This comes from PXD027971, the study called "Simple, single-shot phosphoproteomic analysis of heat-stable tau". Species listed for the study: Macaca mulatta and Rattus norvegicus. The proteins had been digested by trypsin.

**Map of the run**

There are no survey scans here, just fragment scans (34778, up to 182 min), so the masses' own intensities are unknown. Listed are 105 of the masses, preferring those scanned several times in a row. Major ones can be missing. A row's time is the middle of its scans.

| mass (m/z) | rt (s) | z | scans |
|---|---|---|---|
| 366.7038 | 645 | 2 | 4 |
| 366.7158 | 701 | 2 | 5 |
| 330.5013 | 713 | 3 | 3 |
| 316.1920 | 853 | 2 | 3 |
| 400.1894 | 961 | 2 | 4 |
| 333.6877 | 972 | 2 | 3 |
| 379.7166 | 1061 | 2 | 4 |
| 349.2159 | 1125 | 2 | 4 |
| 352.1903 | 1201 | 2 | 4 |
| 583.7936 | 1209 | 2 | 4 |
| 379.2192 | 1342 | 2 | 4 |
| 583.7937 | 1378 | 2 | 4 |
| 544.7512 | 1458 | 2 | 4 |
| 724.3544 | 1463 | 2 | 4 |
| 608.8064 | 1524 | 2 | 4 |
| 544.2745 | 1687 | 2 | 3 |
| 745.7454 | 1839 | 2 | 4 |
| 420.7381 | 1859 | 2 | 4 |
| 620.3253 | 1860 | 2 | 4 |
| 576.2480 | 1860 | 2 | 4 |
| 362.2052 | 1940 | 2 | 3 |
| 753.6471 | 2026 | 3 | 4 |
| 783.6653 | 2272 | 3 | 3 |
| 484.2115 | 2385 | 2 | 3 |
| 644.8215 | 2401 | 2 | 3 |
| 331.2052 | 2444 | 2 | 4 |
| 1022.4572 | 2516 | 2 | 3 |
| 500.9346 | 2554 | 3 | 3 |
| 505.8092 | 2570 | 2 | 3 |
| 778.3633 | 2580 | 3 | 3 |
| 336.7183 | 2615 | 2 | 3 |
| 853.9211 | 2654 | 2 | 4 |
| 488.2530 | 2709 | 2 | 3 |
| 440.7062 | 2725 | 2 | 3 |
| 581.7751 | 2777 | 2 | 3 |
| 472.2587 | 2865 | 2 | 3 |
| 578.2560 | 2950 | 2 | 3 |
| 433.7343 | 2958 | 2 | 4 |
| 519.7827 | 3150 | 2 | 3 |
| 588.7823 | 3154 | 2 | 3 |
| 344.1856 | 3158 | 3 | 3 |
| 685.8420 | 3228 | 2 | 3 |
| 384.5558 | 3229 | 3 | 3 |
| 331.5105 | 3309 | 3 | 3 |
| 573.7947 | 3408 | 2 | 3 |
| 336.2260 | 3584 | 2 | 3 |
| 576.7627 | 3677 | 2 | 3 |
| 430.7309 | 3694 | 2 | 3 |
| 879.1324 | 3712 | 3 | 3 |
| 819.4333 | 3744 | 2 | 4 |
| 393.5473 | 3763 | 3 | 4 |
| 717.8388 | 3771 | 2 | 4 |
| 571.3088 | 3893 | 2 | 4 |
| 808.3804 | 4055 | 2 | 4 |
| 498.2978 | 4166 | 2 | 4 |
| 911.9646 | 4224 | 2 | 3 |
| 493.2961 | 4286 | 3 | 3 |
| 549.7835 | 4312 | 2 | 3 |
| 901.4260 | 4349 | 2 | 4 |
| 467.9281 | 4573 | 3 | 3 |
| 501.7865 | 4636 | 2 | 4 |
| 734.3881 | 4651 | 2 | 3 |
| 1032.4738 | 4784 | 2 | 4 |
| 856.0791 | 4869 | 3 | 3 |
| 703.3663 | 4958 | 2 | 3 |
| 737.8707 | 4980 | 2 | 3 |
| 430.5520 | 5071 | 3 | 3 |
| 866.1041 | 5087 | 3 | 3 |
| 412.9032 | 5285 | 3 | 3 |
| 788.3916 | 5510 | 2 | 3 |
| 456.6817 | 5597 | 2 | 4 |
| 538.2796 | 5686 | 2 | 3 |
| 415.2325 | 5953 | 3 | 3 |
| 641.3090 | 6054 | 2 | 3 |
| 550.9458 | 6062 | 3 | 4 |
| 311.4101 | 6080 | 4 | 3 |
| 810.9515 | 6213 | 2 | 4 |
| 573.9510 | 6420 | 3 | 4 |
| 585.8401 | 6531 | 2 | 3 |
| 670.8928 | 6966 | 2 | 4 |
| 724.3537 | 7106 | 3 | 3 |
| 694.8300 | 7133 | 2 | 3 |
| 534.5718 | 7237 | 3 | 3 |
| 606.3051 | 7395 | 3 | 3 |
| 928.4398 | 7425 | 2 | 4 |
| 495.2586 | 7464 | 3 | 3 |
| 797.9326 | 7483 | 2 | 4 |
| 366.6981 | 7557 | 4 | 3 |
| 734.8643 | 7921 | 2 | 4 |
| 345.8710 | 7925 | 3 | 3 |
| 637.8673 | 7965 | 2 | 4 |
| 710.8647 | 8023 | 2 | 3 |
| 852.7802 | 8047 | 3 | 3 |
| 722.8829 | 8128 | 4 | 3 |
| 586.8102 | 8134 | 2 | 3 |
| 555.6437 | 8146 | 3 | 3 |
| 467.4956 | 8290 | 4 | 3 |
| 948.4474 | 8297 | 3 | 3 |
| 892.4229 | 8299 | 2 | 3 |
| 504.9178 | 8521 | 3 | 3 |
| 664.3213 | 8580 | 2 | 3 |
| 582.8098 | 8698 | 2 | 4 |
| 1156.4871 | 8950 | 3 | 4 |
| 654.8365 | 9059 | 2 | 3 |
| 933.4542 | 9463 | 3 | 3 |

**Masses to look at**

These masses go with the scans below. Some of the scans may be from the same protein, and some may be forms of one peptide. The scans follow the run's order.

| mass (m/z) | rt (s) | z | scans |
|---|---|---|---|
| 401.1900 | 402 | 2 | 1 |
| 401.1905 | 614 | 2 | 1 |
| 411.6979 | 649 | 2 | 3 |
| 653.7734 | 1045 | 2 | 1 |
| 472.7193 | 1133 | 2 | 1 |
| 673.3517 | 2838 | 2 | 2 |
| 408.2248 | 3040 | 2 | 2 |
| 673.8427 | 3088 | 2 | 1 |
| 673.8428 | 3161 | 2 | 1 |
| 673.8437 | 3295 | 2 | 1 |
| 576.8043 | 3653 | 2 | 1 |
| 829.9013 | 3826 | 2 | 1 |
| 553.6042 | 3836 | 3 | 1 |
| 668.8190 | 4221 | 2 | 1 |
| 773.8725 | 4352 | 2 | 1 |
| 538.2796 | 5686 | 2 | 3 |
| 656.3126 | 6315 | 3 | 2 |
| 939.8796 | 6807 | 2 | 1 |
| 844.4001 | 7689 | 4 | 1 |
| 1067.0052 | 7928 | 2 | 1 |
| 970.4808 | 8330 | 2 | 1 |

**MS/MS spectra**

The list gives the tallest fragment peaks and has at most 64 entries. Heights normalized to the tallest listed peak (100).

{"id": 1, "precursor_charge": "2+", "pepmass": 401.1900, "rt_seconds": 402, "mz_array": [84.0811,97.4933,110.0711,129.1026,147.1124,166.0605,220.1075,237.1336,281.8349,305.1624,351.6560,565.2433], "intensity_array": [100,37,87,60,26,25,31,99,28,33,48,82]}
Labelled peaks: 84.0811 K-NH3 immonium, 110.0711 H immonium, 129.1026 y(1)-H2O, 147.1124 y(1), 237.1336 b(2), 351.6560 y(6)^2, 565.2433 y(5)
Suggested sequence: VHSESDK (99%)

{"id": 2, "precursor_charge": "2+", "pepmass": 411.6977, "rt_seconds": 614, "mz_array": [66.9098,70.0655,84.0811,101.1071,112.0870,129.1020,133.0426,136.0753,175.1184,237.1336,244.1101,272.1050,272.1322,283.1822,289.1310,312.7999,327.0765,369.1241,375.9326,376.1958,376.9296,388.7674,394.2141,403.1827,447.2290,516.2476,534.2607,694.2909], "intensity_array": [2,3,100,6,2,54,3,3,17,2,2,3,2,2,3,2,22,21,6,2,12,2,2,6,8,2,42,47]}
Labelled peaks: 84.0811 K-NH3 immonium, 101.1071 a(1), 112.0870 R-NH3 immonium, 133.0426 C(cam) immonium, 175.1184 y(1), 272.1050 b(2)-NH3, 272.1322 y(2)-NH3, 289.1310 b(2), 376.1958 y(3), 403.1827 p-NH3^2, 447.2290 y(4), 516.2476 y(5)-H2O, 534.2607 y(5), 694.2909 y(6)
Suggested sequence: KC[Carbamidomethyl]SASNR (99%)

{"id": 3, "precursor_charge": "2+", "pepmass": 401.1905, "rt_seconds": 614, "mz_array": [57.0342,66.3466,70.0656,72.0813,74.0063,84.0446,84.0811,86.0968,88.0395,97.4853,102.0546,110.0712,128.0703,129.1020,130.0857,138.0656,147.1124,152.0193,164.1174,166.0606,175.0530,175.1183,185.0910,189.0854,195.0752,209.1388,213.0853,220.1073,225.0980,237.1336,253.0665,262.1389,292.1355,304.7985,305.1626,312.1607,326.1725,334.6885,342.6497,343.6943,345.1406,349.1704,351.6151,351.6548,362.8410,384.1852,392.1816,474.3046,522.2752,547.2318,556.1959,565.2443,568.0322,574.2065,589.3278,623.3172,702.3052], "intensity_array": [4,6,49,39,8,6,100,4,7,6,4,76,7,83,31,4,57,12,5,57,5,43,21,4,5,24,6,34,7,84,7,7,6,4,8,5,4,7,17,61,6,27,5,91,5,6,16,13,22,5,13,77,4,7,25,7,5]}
The same precursor as scan 1, but 4 min later. Shared peaks include scan 1's b(2), y(1), y(5) and y(6)^2.
Labelled peaks: 72.0813 V immonium, 84.0446 E-H2O immonium, 84.0811 K-NH3 immonium, 88.0395 D immonium, 102.0546 E immonium, 110.0712 H immonium, 129.1020 y(1)-H2O, 130.0857 y(1)-NH3, 147.1124 y(1), 209.1388 a(2), 225.0980 HS internal, 237.1336 b(2), 262.1389 y(2), 342.6497 y(6)-H2O^2, 349.1704 y(3), 351.6548 y(6)^2, 392.1816 p-H2O^2, 547.2318 y(5)-H2O, 565.2443 y(5), 702.3052 y(6)
Suggested sequence: VHSESDK (99%)

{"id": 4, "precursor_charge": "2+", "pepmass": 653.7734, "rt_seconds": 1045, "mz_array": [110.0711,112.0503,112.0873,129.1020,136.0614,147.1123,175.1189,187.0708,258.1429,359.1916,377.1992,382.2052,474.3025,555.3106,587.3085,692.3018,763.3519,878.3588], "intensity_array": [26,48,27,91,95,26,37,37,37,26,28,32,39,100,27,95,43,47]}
Labelled peaks: 129.1020 y(1)-H2O, 147.1123 y(1), 187.0708 b(2), 258.1429 y(2)-H2O, 359.1916 y(3)-H2O, 377.1992 y(3), 692.3018 y(6), 763.3519 y(7), 878.3588 y(8)
Suggested sequence: ADNQDAGQ[Deamidated]ETEK (95%)

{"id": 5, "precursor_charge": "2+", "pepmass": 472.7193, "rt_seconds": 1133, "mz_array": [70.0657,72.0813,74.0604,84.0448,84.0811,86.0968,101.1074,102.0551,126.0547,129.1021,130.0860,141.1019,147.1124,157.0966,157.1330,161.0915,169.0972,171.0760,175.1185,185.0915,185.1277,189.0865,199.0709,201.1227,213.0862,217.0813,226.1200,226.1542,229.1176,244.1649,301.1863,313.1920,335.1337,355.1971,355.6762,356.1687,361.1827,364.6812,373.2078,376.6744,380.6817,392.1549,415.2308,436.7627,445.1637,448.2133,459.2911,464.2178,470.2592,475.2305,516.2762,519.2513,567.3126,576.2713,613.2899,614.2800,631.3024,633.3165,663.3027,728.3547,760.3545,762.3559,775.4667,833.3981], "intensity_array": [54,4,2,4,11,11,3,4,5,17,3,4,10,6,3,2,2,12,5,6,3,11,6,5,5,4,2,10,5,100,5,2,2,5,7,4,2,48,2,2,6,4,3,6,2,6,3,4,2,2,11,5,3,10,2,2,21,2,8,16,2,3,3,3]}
Labelled peaks: 70.0657 P immonium, 74.0604 T immonium, 84.0448 E-H2O immonium, 84.0811 K-NH3 immonium, 101.1074 K immonium, 102.0551 a(1), 129.1021 y(1)-H2O, 130.0860 y(1)-NH3, 147.1124 y(1), 157.0966 SP-CO internal, 185.0915 SP internal, 189.0865 a(2), 199.0709 b(2)-H2O, 213.0862 PD internal, 217.0813 b(2), 226.1542 y(2)-H2O, 244.1649 y(2), 301.1863 y(3), 355.6762 y(7)-H2O^2, 356.1687 y(7)-NH3^2, 364.6812 y(7)^2, 415.2308 y(4), 516.2762 y(5), 613.2899 y(6)-H2O, 614.2800 y(6)-NH3, 631.3024 y(6), 728.3547 y(7)
Suggested sequence: ESPDTNGPK (99%)

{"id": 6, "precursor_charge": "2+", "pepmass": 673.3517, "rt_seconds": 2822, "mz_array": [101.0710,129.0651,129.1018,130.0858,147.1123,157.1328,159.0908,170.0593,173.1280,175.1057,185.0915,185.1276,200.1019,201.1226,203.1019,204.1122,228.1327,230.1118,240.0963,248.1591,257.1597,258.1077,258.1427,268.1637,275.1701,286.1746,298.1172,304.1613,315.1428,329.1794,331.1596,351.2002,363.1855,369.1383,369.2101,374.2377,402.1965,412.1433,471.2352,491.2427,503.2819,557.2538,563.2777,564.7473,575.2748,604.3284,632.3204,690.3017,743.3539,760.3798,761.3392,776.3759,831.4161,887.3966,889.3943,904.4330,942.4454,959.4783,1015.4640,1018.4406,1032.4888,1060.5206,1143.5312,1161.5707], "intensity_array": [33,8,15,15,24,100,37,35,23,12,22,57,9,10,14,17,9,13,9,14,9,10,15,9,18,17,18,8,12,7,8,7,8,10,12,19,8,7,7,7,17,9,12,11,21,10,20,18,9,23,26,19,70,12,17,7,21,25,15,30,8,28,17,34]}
Labelled peaks: 101.0710 Q immonium, 129.1018 y(1)-H2O, 130.0858 y(1)-NH3, 147.1123 y(1), 157.1328 a(2), 175.1057 TT-CO internal, 185.0915 TT-H2O internal, 185.1276 b(2), 200.1019 QA internal, 203.1019 TT internal, 228.1327 VQ internal, 230.1118 TQ internal, 240.0963 QE-H2O internal, 257.1597 y(2)-H2O, 258.1077 QE internal, 258.1427 y(2)-NH3, 268.1637 b(3)-H2O, 275.1701 y(2), 286.1746 b(3), 331.1596 TTQ internal, 369.2101 b(4)-H2O, 374.2377 y(3), 402.1965 TTQA internal, 471.2352 y(8)-H2O^2, 503.2819 y(4), 632.3204 y(5), 743.3539 y(6)-NH3, 760.3798 y(6), 831.4161 y(7), 942.4454 y(8)-NH3, 959.4783 y(8), 1060.5206 y(9), 1161.5707 y(10)
Suggested sequence: AITTQAQEEVQK (99%)
Probably co-isolated: SLQEQADAAEER [z=2] - 201.1226 b(2), 304.1613 y(2), 329.1794 b(3), 575.2748 y(5), 690.3017 y(6), 761.3392 y(7), 889.3943 y(8), 1018.4406 y(9)

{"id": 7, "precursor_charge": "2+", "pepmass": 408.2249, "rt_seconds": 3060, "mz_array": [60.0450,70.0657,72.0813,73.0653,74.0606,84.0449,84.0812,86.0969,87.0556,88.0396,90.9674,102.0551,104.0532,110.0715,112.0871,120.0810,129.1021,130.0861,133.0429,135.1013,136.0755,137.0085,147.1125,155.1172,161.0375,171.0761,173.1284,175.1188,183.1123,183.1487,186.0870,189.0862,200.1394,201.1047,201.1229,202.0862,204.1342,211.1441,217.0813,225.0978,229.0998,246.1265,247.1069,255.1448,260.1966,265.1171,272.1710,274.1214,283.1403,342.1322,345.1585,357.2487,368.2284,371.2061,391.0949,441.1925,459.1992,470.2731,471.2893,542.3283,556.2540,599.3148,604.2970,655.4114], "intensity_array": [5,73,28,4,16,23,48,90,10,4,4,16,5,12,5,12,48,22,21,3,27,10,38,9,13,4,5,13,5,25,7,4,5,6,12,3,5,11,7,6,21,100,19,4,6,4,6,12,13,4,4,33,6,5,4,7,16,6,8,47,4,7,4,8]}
Labelled peaks: 70.0657 P immonium, 84.0812 K-NH3 immonium, 86.0969 L/I immonium, 87.0556 N immonium, 129.1021 y(1)-H2O, 130.0861 y(1)-NH3, 133.0429 a(1), 147.1125 y(1), 183.1487 PI-CO internal, 186.0870 AN internal, 211.1441 PI internal, 246.1265 a(2), 260.1966 y(2), 274.1214 b(2), 283.1403 ANP internal, 345.1585 b(3), 357.2487 y(3), 441.1925 b(4)-H2O, 459.1992 b(4), 471.2893 y(4), 542.3283 y(5), 556.2540 b(5), 655.4114 y(6)
Suggested sequence: C[Carbamidomethyl]IANPIK (99%)

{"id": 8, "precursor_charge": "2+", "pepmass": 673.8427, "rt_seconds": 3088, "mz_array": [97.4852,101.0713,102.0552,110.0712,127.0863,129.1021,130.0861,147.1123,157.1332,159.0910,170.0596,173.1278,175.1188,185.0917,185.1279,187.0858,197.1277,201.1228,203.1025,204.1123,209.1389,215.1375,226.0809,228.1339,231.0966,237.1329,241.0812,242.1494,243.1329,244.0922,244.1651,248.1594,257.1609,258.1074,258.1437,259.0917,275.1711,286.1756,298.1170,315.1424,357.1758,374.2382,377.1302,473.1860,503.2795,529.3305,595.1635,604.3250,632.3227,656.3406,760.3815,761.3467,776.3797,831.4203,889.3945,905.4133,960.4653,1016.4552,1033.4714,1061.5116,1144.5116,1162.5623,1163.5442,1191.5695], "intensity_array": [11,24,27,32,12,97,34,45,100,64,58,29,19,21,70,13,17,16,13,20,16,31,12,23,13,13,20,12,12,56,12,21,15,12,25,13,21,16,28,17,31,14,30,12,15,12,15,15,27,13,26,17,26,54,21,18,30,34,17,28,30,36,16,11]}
Compared with scan 6, the neutral mass is about 0.98 Da heavier. The peaks in common include scan 6's b(3), y(1), y(2), y(3), y(4), y(5), y(6) and y(7). Moved by the same mass: scan 6's y(8) to 960.4653, y(9) to 1061.5116, y(10) to 1162.5623.
Labelled peaks: 101.0713 Q immonium, 102.0552 E immonium, 129.1021 y(1)-H2O, 130.0861 y(1)-NH3, 147.1123 y(1), 157.1332 a(2), 185.1279 b(2), 257.1609 y(2)-H2O, 258.1437 y(2)-NH3, 275.1711 y(2), 286.1756 b(3), 357.1758 EVQ internal, 374.2382 y(3), 503.2795 y(4), 632.3227 y(5), 760.3815 y(6), 831.4203 y(7), 960.4653 y(8), 1061.5116 y(9), 1162.5623 y(10)
Suggested sequence: AITTQ[Deamidated]AQEEVQK (99%)

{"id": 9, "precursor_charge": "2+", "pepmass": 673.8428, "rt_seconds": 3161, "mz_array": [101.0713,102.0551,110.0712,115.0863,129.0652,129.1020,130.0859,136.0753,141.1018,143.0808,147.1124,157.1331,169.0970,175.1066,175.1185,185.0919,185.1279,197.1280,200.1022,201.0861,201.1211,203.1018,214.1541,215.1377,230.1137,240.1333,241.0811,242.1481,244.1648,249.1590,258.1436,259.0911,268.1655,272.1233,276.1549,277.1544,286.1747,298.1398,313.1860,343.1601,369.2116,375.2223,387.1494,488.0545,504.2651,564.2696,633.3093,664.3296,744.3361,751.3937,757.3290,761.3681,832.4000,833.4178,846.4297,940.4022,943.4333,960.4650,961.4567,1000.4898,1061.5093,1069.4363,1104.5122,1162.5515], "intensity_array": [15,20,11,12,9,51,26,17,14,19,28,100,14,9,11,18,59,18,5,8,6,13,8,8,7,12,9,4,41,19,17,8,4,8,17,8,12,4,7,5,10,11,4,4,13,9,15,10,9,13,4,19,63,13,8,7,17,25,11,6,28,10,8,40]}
Same precursor as scan 8. A modification may sit on another residue here, which would move the fragments between the two sites. The peaks in common include scan 8's b(2), b(3), y(1), y(8), y(9) and y(10).
Labelled peaks: 101.0713 Q immonium, 102.0551 E immonium, 129.1020 y(1)-H2O, 130.0859 y(1)-NH3, 147.1124 y(1), 157.1331 a(2), 175.1066 TT-CO internal, 185.0919 TT-H2O internal, 185.1279 b(2), 197.1280 IT-H2O internal, 200.1022 QA internal, 203.1018 TT internal, 215.1377 IT internal, 230.1137 TQ internal, 241.0811 EE-H2O internal, 258.1436 y(2)-H2O, 259.0911 EE internal, 268.1655 b(3)-H2O, 276.1549 y(2), 286.1747 b(3), 369.2116 b(4)-H2O, 375.2223 y(3), 387.1494 QEE internal, 504.2651 y(4), 633.3093 y(5), 744.3361 y(6)-NH3, 761.3681 y(6), 832.4000 y(7), 943.4333 y(8)-NH3, 960.4650 y(8), 1061.5093 y(9), 1162.5515 y(10)
Suggested sequence: AITTQAQEEVQ[Deamidated]K (99%)

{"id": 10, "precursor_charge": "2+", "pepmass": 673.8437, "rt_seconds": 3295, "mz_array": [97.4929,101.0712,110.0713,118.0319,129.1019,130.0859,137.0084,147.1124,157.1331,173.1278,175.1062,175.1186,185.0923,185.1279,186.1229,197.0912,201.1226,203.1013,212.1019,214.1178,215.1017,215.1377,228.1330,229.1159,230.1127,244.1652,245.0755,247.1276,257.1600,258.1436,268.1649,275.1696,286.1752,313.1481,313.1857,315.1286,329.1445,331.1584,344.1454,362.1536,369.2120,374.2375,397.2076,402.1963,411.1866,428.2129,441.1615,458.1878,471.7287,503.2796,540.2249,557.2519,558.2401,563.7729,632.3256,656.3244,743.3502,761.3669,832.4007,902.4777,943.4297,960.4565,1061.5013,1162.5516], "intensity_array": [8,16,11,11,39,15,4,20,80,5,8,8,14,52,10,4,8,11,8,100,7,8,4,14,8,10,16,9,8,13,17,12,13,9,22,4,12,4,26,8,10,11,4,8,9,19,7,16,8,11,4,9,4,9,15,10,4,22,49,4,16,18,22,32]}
Same precursor as scan 9, but 2 min later. A modification may sit on another residue here, which would move the fragments between the two sites. Shared peaks include that scan's b(2), b(3), y(1), y(6), y(7), y(8), y(9) and y(10).
Labelled peaks: 101.0712 Q immonium, 129.1019 y(1)-H2O, 130.0859 y(1)-NH3, 147.1124 y(1), 157.1331 a(2), 175.1062 TT-CO internal, 185.0923 TT-H2O internal, 185.1279 b(2), 201.1226 EV-CO internal, 203.1013 TT internal, 212.1019 TQ-H2O internal, 215.1377 IT internal, 228.1330 VQ internal, 229.1159 EV internal, 230.1127 TQ internal, 257.1600 y(2)-H2O, 258.1436 y(2)-NH3, 268.1649 b(3)-H2O, 275.1696 y(2), 286.1752 b(3), 313.1481 TTQ-H2O internal, 329.1445 QAQ[Deamidated] internal, 331.1584 TTQ internal, 369.2120 b(4)-H2O, 374.2375 y(3), 402.1963 TTQA internal, 458.1878 QAQ[Deamidated]E internal, 471.7287 y(8)-H2O^2, 503.2796 y(4), 632.3256 y(5), 743.3502 y(6)-H2O, 761.3669 y(6), 832.4007 y(7), 943.4297 y(8)-NH3, 960.4565 y(8), 1061.5013 y(9), 1162.5516 y(10)
Suggested sequence: AITTQAQ[Deamidated]EEVQK (99%)

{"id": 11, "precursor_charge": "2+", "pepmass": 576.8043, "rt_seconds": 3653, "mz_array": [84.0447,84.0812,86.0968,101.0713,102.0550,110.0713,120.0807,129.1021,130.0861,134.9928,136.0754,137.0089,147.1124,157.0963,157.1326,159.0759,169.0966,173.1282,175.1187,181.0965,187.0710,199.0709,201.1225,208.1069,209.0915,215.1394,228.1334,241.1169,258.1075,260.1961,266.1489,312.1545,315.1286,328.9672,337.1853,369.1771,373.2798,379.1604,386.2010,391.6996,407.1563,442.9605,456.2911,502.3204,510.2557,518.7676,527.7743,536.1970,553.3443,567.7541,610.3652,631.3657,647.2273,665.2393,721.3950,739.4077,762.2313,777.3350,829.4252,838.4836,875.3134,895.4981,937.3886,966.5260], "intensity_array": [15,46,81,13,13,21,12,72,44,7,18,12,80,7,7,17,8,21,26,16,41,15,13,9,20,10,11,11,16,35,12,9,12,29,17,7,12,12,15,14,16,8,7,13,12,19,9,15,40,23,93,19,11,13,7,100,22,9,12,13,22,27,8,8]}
Labelled peaks: 84.0447 E-H2O immonium, 86.0968 L/I immonium, 102.0550 E immonium, 159.0759 a(2), 175.1187 y(1), 187.0710 b(2), 228.1334 AGV internal, 258.1075 b(3), 315.1286 b(4), 456.2911 y(4), 553.3443 y(5), 610.3652 y(6), 721.3950 y(7)-H2O, 739.4077 y(7), 838.4836 y(8), 895.4981 y(9), 966.5260 y(10)
Suggested sequence: GEAGVEGPPLAR (99%)

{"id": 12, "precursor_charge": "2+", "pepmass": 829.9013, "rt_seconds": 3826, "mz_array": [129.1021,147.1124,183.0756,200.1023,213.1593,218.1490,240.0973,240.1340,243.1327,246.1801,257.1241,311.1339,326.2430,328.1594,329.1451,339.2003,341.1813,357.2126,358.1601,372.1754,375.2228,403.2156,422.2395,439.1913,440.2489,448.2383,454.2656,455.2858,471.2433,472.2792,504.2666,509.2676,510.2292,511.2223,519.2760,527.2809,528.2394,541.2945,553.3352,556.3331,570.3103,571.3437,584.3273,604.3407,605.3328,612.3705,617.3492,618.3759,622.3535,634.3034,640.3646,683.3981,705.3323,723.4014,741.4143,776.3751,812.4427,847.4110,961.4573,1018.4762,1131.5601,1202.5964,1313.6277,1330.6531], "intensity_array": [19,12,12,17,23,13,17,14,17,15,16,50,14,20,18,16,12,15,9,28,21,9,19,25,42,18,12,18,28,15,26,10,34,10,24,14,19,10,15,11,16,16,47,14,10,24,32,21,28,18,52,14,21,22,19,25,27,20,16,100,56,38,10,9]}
Labelled peaks: 129.1021 y(1)-H2O, 147.1124 y(1), 183.0756 b(2)-H2O, 218.1490 y(2), 257.1241 NAA internal, 311.1339 b(3)-H2O, 328.1594 AQQ internal, 329.1451 b(3), 439.1913 b(4)-H2O, 448.2383 y(4), 510.2292 b(5)-H2O, 519.2760 y(5), 528.2394 b(5), 634.3034 y(6), 705.3323 y(7), 776.3751 y(8), 847.4110 y(9), 961.4573 y(10), 1018.4762 y(11), 1131.5601 y(12), 1202.5964 y(13), 1313.6277 y(14)-NH3, 1330.6531 y(14)
Suggested sequence: EAQQALGNAAADATEAK (99%)

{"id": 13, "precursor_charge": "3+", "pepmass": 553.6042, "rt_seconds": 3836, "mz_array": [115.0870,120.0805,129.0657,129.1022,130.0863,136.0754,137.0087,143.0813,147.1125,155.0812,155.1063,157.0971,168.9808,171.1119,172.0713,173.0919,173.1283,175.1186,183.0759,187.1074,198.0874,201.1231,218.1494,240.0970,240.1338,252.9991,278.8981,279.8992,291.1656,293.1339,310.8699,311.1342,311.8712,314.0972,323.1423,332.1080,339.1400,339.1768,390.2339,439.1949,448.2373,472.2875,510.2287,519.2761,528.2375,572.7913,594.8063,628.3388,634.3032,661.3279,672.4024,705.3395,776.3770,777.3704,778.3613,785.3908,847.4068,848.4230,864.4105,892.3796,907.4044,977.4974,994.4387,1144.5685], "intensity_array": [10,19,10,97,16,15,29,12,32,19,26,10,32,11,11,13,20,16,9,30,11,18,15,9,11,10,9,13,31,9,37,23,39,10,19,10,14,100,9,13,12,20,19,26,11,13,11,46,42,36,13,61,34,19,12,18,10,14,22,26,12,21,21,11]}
Same neutral mass as scan 12, at another charge and at about the same time. Recurring here: scan 12's y(1), y(2), y(4), y(5), y(6), y(7), y(8) and y(9).
Labelled peaks: 129.1022 y(1)-H2O, 130.0863 y(1)-NH3, 147.1125 y(1), 173.0919 a(2), 183.0759 b(2)-H2O, 201.1231 y(2)-NH3, 218.1494 y(2), 311.1342 b(3)-H2O, 439.1949 b(4)-H2O, 448.2373 y(4), 510.2287 b(5)-H2O, 519.2761 y(5), 528.2375 b(5), 634.3032 y(6), 705.3395 y(7), 776.3770 y(8), 847.4068 y(9)
Suggested sequence: EAQQALGNAAADATEAK (99%)

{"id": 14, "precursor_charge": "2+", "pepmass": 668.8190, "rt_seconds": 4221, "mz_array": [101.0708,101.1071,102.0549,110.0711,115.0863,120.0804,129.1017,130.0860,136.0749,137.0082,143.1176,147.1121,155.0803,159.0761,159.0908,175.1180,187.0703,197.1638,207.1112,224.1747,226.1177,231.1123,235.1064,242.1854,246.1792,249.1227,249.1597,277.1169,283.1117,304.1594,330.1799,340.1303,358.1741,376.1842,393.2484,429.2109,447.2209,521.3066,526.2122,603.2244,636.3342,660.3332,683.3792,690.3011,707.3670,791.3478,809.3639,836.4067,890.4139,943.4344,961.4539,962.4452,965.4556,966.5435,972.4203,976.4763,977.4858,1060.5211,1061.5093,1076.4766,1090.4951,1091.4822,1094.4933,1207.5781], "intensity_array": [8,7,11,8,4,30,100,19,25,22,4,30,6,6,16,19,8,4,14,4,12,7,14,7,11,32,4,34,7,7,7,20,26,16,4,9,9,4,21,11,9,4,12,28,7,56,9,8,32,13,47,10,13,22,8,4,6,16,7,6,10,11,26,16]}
Labelled peaks: 102.0549 a(1), 120.0804 F immonium, 159.0761 TG internal, 175.1180 y(1), 249.1227 a(2), 277.1169 b(2), 304.1594 y(2), 358.1741 b(3)-H2O, 376.1842 b(3), 429.2109 b(4)-H2O, 447.2209 b(4), 690.3011 y(6), 791.3478 y(7), 890.4139 y(8), 943.4344 y(9)-H2O, 961.4539 y(9), 1060.5211 y(10), 1207.5781 y(11)
Suggested sequence: EFVAVTGAEEER (90%)
Probably co-isolated: KLEEEGEQFVK [z=2] - 147.1121 y(1), 242.1854 b(2), 246.1792 y(2), 393.2484 y(3), 521.3066 y(4), 707.3670 y(6), 836.4067 y(7), 965.4556 y(8), 1090.4951 b(9), 1094.4933 y(9)

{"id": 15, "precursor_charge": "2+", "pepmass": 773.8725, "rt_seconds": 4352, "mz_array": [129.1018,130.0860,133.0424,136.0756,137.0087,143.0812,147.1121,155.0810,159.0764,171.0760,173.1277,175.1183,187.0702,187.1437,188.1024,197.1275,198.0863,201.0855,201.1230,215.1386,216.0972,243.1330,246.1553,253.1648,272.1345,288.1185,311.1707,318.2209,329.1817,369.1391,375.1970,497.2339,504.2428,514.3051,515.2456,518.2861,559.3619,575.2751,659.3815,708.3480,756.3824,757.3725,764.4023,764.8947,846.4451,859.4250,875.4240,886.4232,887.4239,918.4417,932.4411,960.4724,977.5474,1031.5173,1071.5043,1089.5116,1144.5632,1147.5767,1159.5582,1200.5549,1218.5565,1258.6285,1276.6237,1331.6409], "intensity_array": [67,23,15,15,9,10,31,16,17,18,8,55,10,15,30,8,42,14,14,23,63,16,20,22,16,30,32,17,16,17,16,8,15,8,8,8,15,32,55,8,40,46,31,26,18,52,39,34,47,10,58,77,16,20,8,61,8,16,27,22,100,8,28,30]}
Labelled peaks: 159.0764 TG internal, 175.1183 y(1), 187.1437 TI-CO internal, 188.1024 a(2), 197.1275 TI-H2O internal, 198.0863 b(2)-H2O, 201.0855 AE internal, 215.1386 TI internal, 216.0972 b(2), 243.1330 IE internal, 246.1553 y(2), 288.1185 ETG internal, 311.1707 b(3)-H2O, 329.1817 b(3), 375.1970 y(3), 504.2428 y(4), 575.2751 y(5), 859.4250 y(8), 960.4724 y(9), 1071.5043 y(10)-H2O, 1089.5116 y(10), 1200.5549 y(11)-H2O, 1218.5565 y(11), 1331.6409 y(12)
Suggested sequence: NTIEETGNLAEQ[Deamidated]AR (99%)

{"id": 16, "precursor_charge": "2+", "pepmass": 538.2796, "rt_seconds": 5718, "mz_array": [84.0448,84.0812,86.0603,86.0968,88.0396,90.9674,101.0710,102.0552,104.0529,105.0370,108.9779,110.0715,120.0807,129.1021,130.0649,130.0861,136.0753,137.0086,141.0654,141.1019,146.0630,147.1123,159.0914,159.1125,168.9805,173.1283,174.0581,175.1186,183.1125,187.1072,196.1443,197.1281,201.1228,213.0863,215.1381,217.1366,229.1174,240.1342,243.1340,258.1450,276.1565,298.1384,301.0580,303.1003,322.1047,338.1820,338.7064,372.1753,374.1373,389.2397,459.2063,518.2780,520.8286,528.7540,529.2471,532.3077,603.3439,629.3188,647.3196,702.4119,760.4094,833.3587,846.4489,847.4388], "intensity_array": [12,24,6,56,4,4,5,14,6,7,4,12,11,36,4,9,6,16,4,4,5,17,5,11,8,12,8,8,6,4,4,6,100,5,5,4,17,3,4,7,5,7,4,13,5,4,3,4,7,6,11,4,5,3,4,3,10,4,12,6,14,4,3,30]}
Labelled peaks: 84.0448 E-H2O immonium, 84.0812 K-NH3 immonium, 102.0552 E immonium, 104.0529 M immonium, 129.1021 y(1)-H2O, 130.0861 y(1)-NH3, 146.0630 a(1), 147.1123 y(1), 174.0581 b(1), 201.1228 y(2)-NH3, 258.1450 y(6)-NH3^2, 303.1003 b(2), 374.1373 b(3), 532.3077 y(6), 603.3439 y(7), 702.4119 y(8)
Suggested sequence: [Acetyl]-MEAVATAAAAK (75%); else anything else (25%)
Probably co-isolated: VELSEEELK [z=2] - 229.1174 b(2), 389.2397 y(3), 518.2780 y(4), 647.3196 y(5), 847.4388 y(7)

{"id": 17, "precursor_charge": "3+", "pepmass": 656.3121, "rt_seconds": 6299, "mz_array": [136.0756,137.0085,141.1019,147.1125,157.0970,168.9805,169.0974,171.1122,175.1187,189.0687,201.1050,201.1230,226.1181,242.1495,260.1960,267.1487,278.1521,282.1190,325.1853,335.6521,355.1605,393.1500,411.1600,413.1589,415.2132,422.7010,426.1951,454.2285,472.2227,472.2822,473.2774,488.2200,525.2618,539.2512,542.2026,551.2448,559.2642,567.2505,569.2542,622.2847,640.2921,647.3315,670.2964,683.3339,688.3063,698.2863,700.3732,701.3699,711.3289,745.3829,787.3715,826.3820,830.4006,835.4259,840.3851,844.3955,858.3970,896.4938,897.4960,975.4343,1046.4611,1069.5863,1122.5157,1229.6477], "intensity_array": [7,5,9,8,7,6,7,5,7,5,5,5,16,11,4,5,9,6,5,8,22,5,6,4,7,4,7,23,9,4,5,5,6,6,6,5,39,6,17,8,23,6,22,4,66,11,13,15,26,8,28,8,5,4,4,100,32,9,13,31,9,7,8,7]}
Labelled peaks: nothing assigned
Suggested sequence: no reliable match

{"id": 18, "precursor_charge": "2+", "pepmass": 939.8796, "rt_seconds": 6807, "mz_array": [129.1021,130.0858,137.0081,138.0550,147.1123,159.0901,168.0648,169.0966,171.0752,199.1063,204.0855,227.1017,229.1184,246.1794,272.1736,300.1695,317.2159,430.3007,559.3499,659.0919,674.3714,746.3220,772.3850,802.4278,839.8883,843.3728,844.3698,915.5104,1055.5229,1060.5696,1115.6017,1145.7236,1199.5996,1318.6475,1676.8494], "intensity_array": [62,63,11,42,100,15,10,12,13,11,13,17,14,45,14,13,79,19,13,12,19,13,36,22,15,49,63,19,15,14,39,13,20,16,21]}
Labelled peaks: nothing assigned
Suggested sequence: no confident match

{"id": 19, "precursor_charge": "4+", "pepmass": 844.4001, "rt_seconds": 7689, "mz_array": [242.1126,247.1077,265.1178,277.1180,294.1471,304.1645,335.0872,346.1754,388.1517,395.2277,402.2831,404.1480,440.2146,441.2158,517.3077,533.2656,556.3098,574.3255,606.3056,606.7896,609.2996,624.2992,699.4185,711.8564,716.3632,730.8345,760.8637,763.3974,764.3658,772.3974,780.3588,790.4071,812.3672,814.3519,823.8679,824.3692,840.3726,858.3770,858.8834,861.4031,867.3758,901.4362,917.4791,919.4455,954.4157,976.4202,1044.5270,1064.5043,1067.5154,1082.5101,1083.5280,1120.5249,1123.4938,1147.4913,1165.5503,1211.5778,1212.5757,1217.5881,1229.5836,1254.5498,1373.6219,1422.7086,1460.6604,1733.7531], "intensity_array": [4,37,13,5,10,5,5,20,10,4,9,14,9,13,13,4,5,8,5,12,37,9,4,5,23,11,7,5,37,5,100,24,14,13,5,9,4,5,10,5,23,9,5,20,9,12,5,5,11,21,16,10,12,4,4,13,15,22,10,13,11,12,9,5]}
Labelled peaks: nothing assigned
Suggested sequence: unassigned
Some peaks fit a peptide that may have been co-isolated: YTVPLPSPVQDSENLSGESGSFYEGTDDKVR [z=4] - 265.1178 b(2), 402.2831 y(3), 517.3077 y(4), 574.3255 b(5), 790.4071 y(7), 919.4455 y(8), 1082.5101 y(9), 1229.5836 y(10), 1460.6604 y(13), 1733.7531 y(16)

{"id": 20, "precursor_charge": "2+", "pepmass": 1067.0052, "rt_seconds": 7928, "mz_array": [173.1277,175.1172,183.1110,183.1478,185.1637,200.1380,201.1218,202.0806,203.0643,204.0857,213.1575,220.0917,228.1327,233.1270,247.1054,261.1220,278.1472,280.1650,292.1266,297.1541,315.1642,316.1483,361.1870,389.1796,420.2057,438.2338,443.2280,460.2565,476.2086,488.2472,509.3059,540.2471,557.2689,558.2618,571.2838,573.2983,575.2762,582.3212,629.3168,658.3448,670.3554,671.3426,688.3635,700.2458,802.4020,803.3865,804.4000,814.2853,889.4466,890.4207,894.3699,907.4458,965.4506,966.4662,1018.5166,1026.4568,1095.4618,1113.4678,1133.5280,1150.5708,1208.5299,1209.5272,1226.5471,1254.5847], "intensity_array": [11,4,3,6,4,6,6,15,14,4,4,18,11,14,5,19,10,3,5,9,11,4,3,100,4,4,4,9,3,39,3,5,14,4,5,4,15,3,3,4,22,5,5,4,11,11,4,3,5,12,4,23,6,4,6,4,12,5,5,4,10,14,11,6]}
Labelled peaks: nothing assigned
Suggested sequence: no confident match

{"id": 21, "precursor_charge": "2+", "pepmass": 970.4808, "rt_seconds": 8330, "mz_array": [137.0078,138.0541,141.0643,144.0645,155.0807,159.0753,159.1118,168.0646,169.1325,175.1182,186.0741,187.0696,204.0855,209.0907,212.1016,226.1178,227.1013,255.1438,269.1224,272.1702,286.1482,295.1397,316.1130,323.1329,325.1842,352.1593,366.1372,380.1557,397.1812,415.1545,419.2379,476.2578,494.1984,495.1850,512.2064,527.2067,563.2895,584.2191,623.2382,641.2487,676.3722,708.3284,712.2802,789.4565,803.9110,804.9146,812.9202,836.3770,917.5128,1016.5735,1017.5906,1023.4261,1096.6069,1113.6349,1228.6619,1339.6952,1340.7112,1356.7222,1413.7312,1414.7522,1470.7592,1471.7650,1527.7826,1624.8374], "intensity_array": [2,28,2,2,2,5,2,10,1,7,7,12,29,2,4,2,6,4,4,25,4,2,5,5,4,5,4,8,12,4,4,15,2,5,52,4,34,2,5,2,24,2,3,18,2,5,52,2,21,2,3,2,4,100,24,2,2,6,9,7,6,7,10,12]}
Labelled peaks: 155.0807 PG internal, 159.0753 a(2), 175.1182 y(1), 187.0696 b(2), 209.0907 EP-H2O internal, 212.1016 PGG internal, 227.1013 EP internal, 255.1438 y(2)-NH3, 269.1224 PGGG internal, 272.1702 y(2), 316.1130 b(3), 325.1842 PVQ internal, 397.1812 PGGGQ internal, 419.2379 y(3), 476.2578 y(4), 512.2064 PGGGQD internal, 527.2067 b(6), 563.2895 y(5), 676.3722 y(6), 712.2802 b(8), 789.4565 y(7), 803.9110 y(16)-H2O^2, 812.9202 y(16)^2, 917.5128 y(8), 1016.5735 y(9), 1023.4261 b(11), 1096.6069 y(10)-NH3, 1113.6349 y(10), 1228.6619 y(11), 1339.6952 y(12)-NH3, 1356.7222 y(12), 1413.7312 y(13), 1470.7592 y(14), 1471.7650 y(14) 13C, 1527.7826 y(15), 1624.8374 y(16)
Suggested sequence: GEEPGGGQDPVQLLSGFPR (99%)

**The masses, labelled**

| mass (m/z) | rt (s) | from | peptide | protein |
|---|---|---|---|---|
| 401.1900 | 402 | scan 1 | VHSESDK | A kinase-anchoring proteins AKAP-5 and AKAP-12 calmodulin (CaM)-binding domain-containing protein (G7MQ44) |
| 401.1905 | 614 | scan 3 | VHSESDK | A kinase-anchoring proteins AKAP-5 and AKAP-12 calmodulin (CaM)-binding domain-containing protein (G7MQ44) |
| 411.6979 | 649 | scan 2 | KC[Carbamidomethyl]SASNR | RPS21 |
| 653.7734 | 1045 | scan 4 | ADNQDAGQ[Deamidated]ETEK | A kinase-anchoring proteins AKAP-5 and AKAP-12 calmodulin (CaM)-binding domain-containing protein (G7MQ44) |
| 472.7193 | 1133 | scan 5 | ESPDTNGPK | A kinase-anchoring proteins AKAP-5 and AKAP-12 calmodulin (CaM)-binding domain-containing protein (G7MQ44) |
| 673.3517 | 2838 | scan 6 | AITTQAQEEVQK | A kinase-anchoring proteins AKAP-5 and AKAP-12 calmodulin (CaM)-binding domain-containing protein (G7MQ44) |
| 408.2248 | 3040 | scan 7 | C[Carbamidomethyl]IANPIK | ASRGL1 |
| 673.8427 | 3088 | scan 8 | AITTQ[Deamidated]AQEEVQK | A kinase-anchoring proteins AKAP-5 and AKAP-12 calmodulin (CaM)-binding domain-containing protein (G7MQ44) |
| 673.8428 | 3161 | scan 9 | AITTQAQEEVQ[Deamidated]K | A kinase-anchoring proteins AKAP-5 and AKAP-12 calmodulin (CaM)-binding domain-containing protein (G7MQ44) |
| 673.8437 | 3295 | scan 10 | AITTQAQ[Deamidated]EEVQK | A kinase-anchoring proteins AKAP-5 and AKAP-12 calmodulin (CaM)-binding domain-containing protein (G7MQ44) |
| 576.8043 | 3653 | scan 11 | GEAGVEGPPLAR | CASKIN1 |
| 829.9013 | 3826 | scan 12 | EAQQALGNAAADATEAK | LAMC1 |
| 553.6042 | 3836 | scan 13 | EAQQALGNAAADATEAK | LAMC1 |
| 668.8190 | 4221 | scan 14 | EFVAVTGAEEER | NSFL1C |
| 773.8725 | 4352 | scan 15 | NTIEETGNLAEQ[Deamidated]AR | LAMC1 |
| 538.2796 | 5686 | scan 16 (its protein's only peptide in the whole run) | [Acetyl]-MEAVATAAAAK (uncertain) | CCDC97, if the peptide is right (rests on one peptide) |
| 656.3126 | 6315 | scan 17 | no label | - |
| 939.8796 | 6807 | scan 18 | no label | - |
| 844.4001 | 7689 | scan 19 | no label | - |
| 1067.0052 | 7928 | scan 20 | no label | - |
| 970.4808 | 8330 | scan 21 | GEEPGGGQDPVQLLSGFPR | UBXN1 |

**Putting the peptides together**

- Scans 1, 3, 4, 5, 6, 8, 9 and 10: 4 peptides of A kinase-anchoring proteins AKAP-5 and AKAP-12 calmodulin (CaM)-binding domain-containing protein (EGK_15252, G7MQ44). These scans cover residues 1532-1543, 1673-1681 and 1698-1716 of its 1729 residues.
- Scans 12, 13 and 15: 2 peptides of Laminin subunit gamma-1 (LAMC1, F6WVB2). These scans cover residues 1121-1134 and 1406-1422 of its 1608 residues.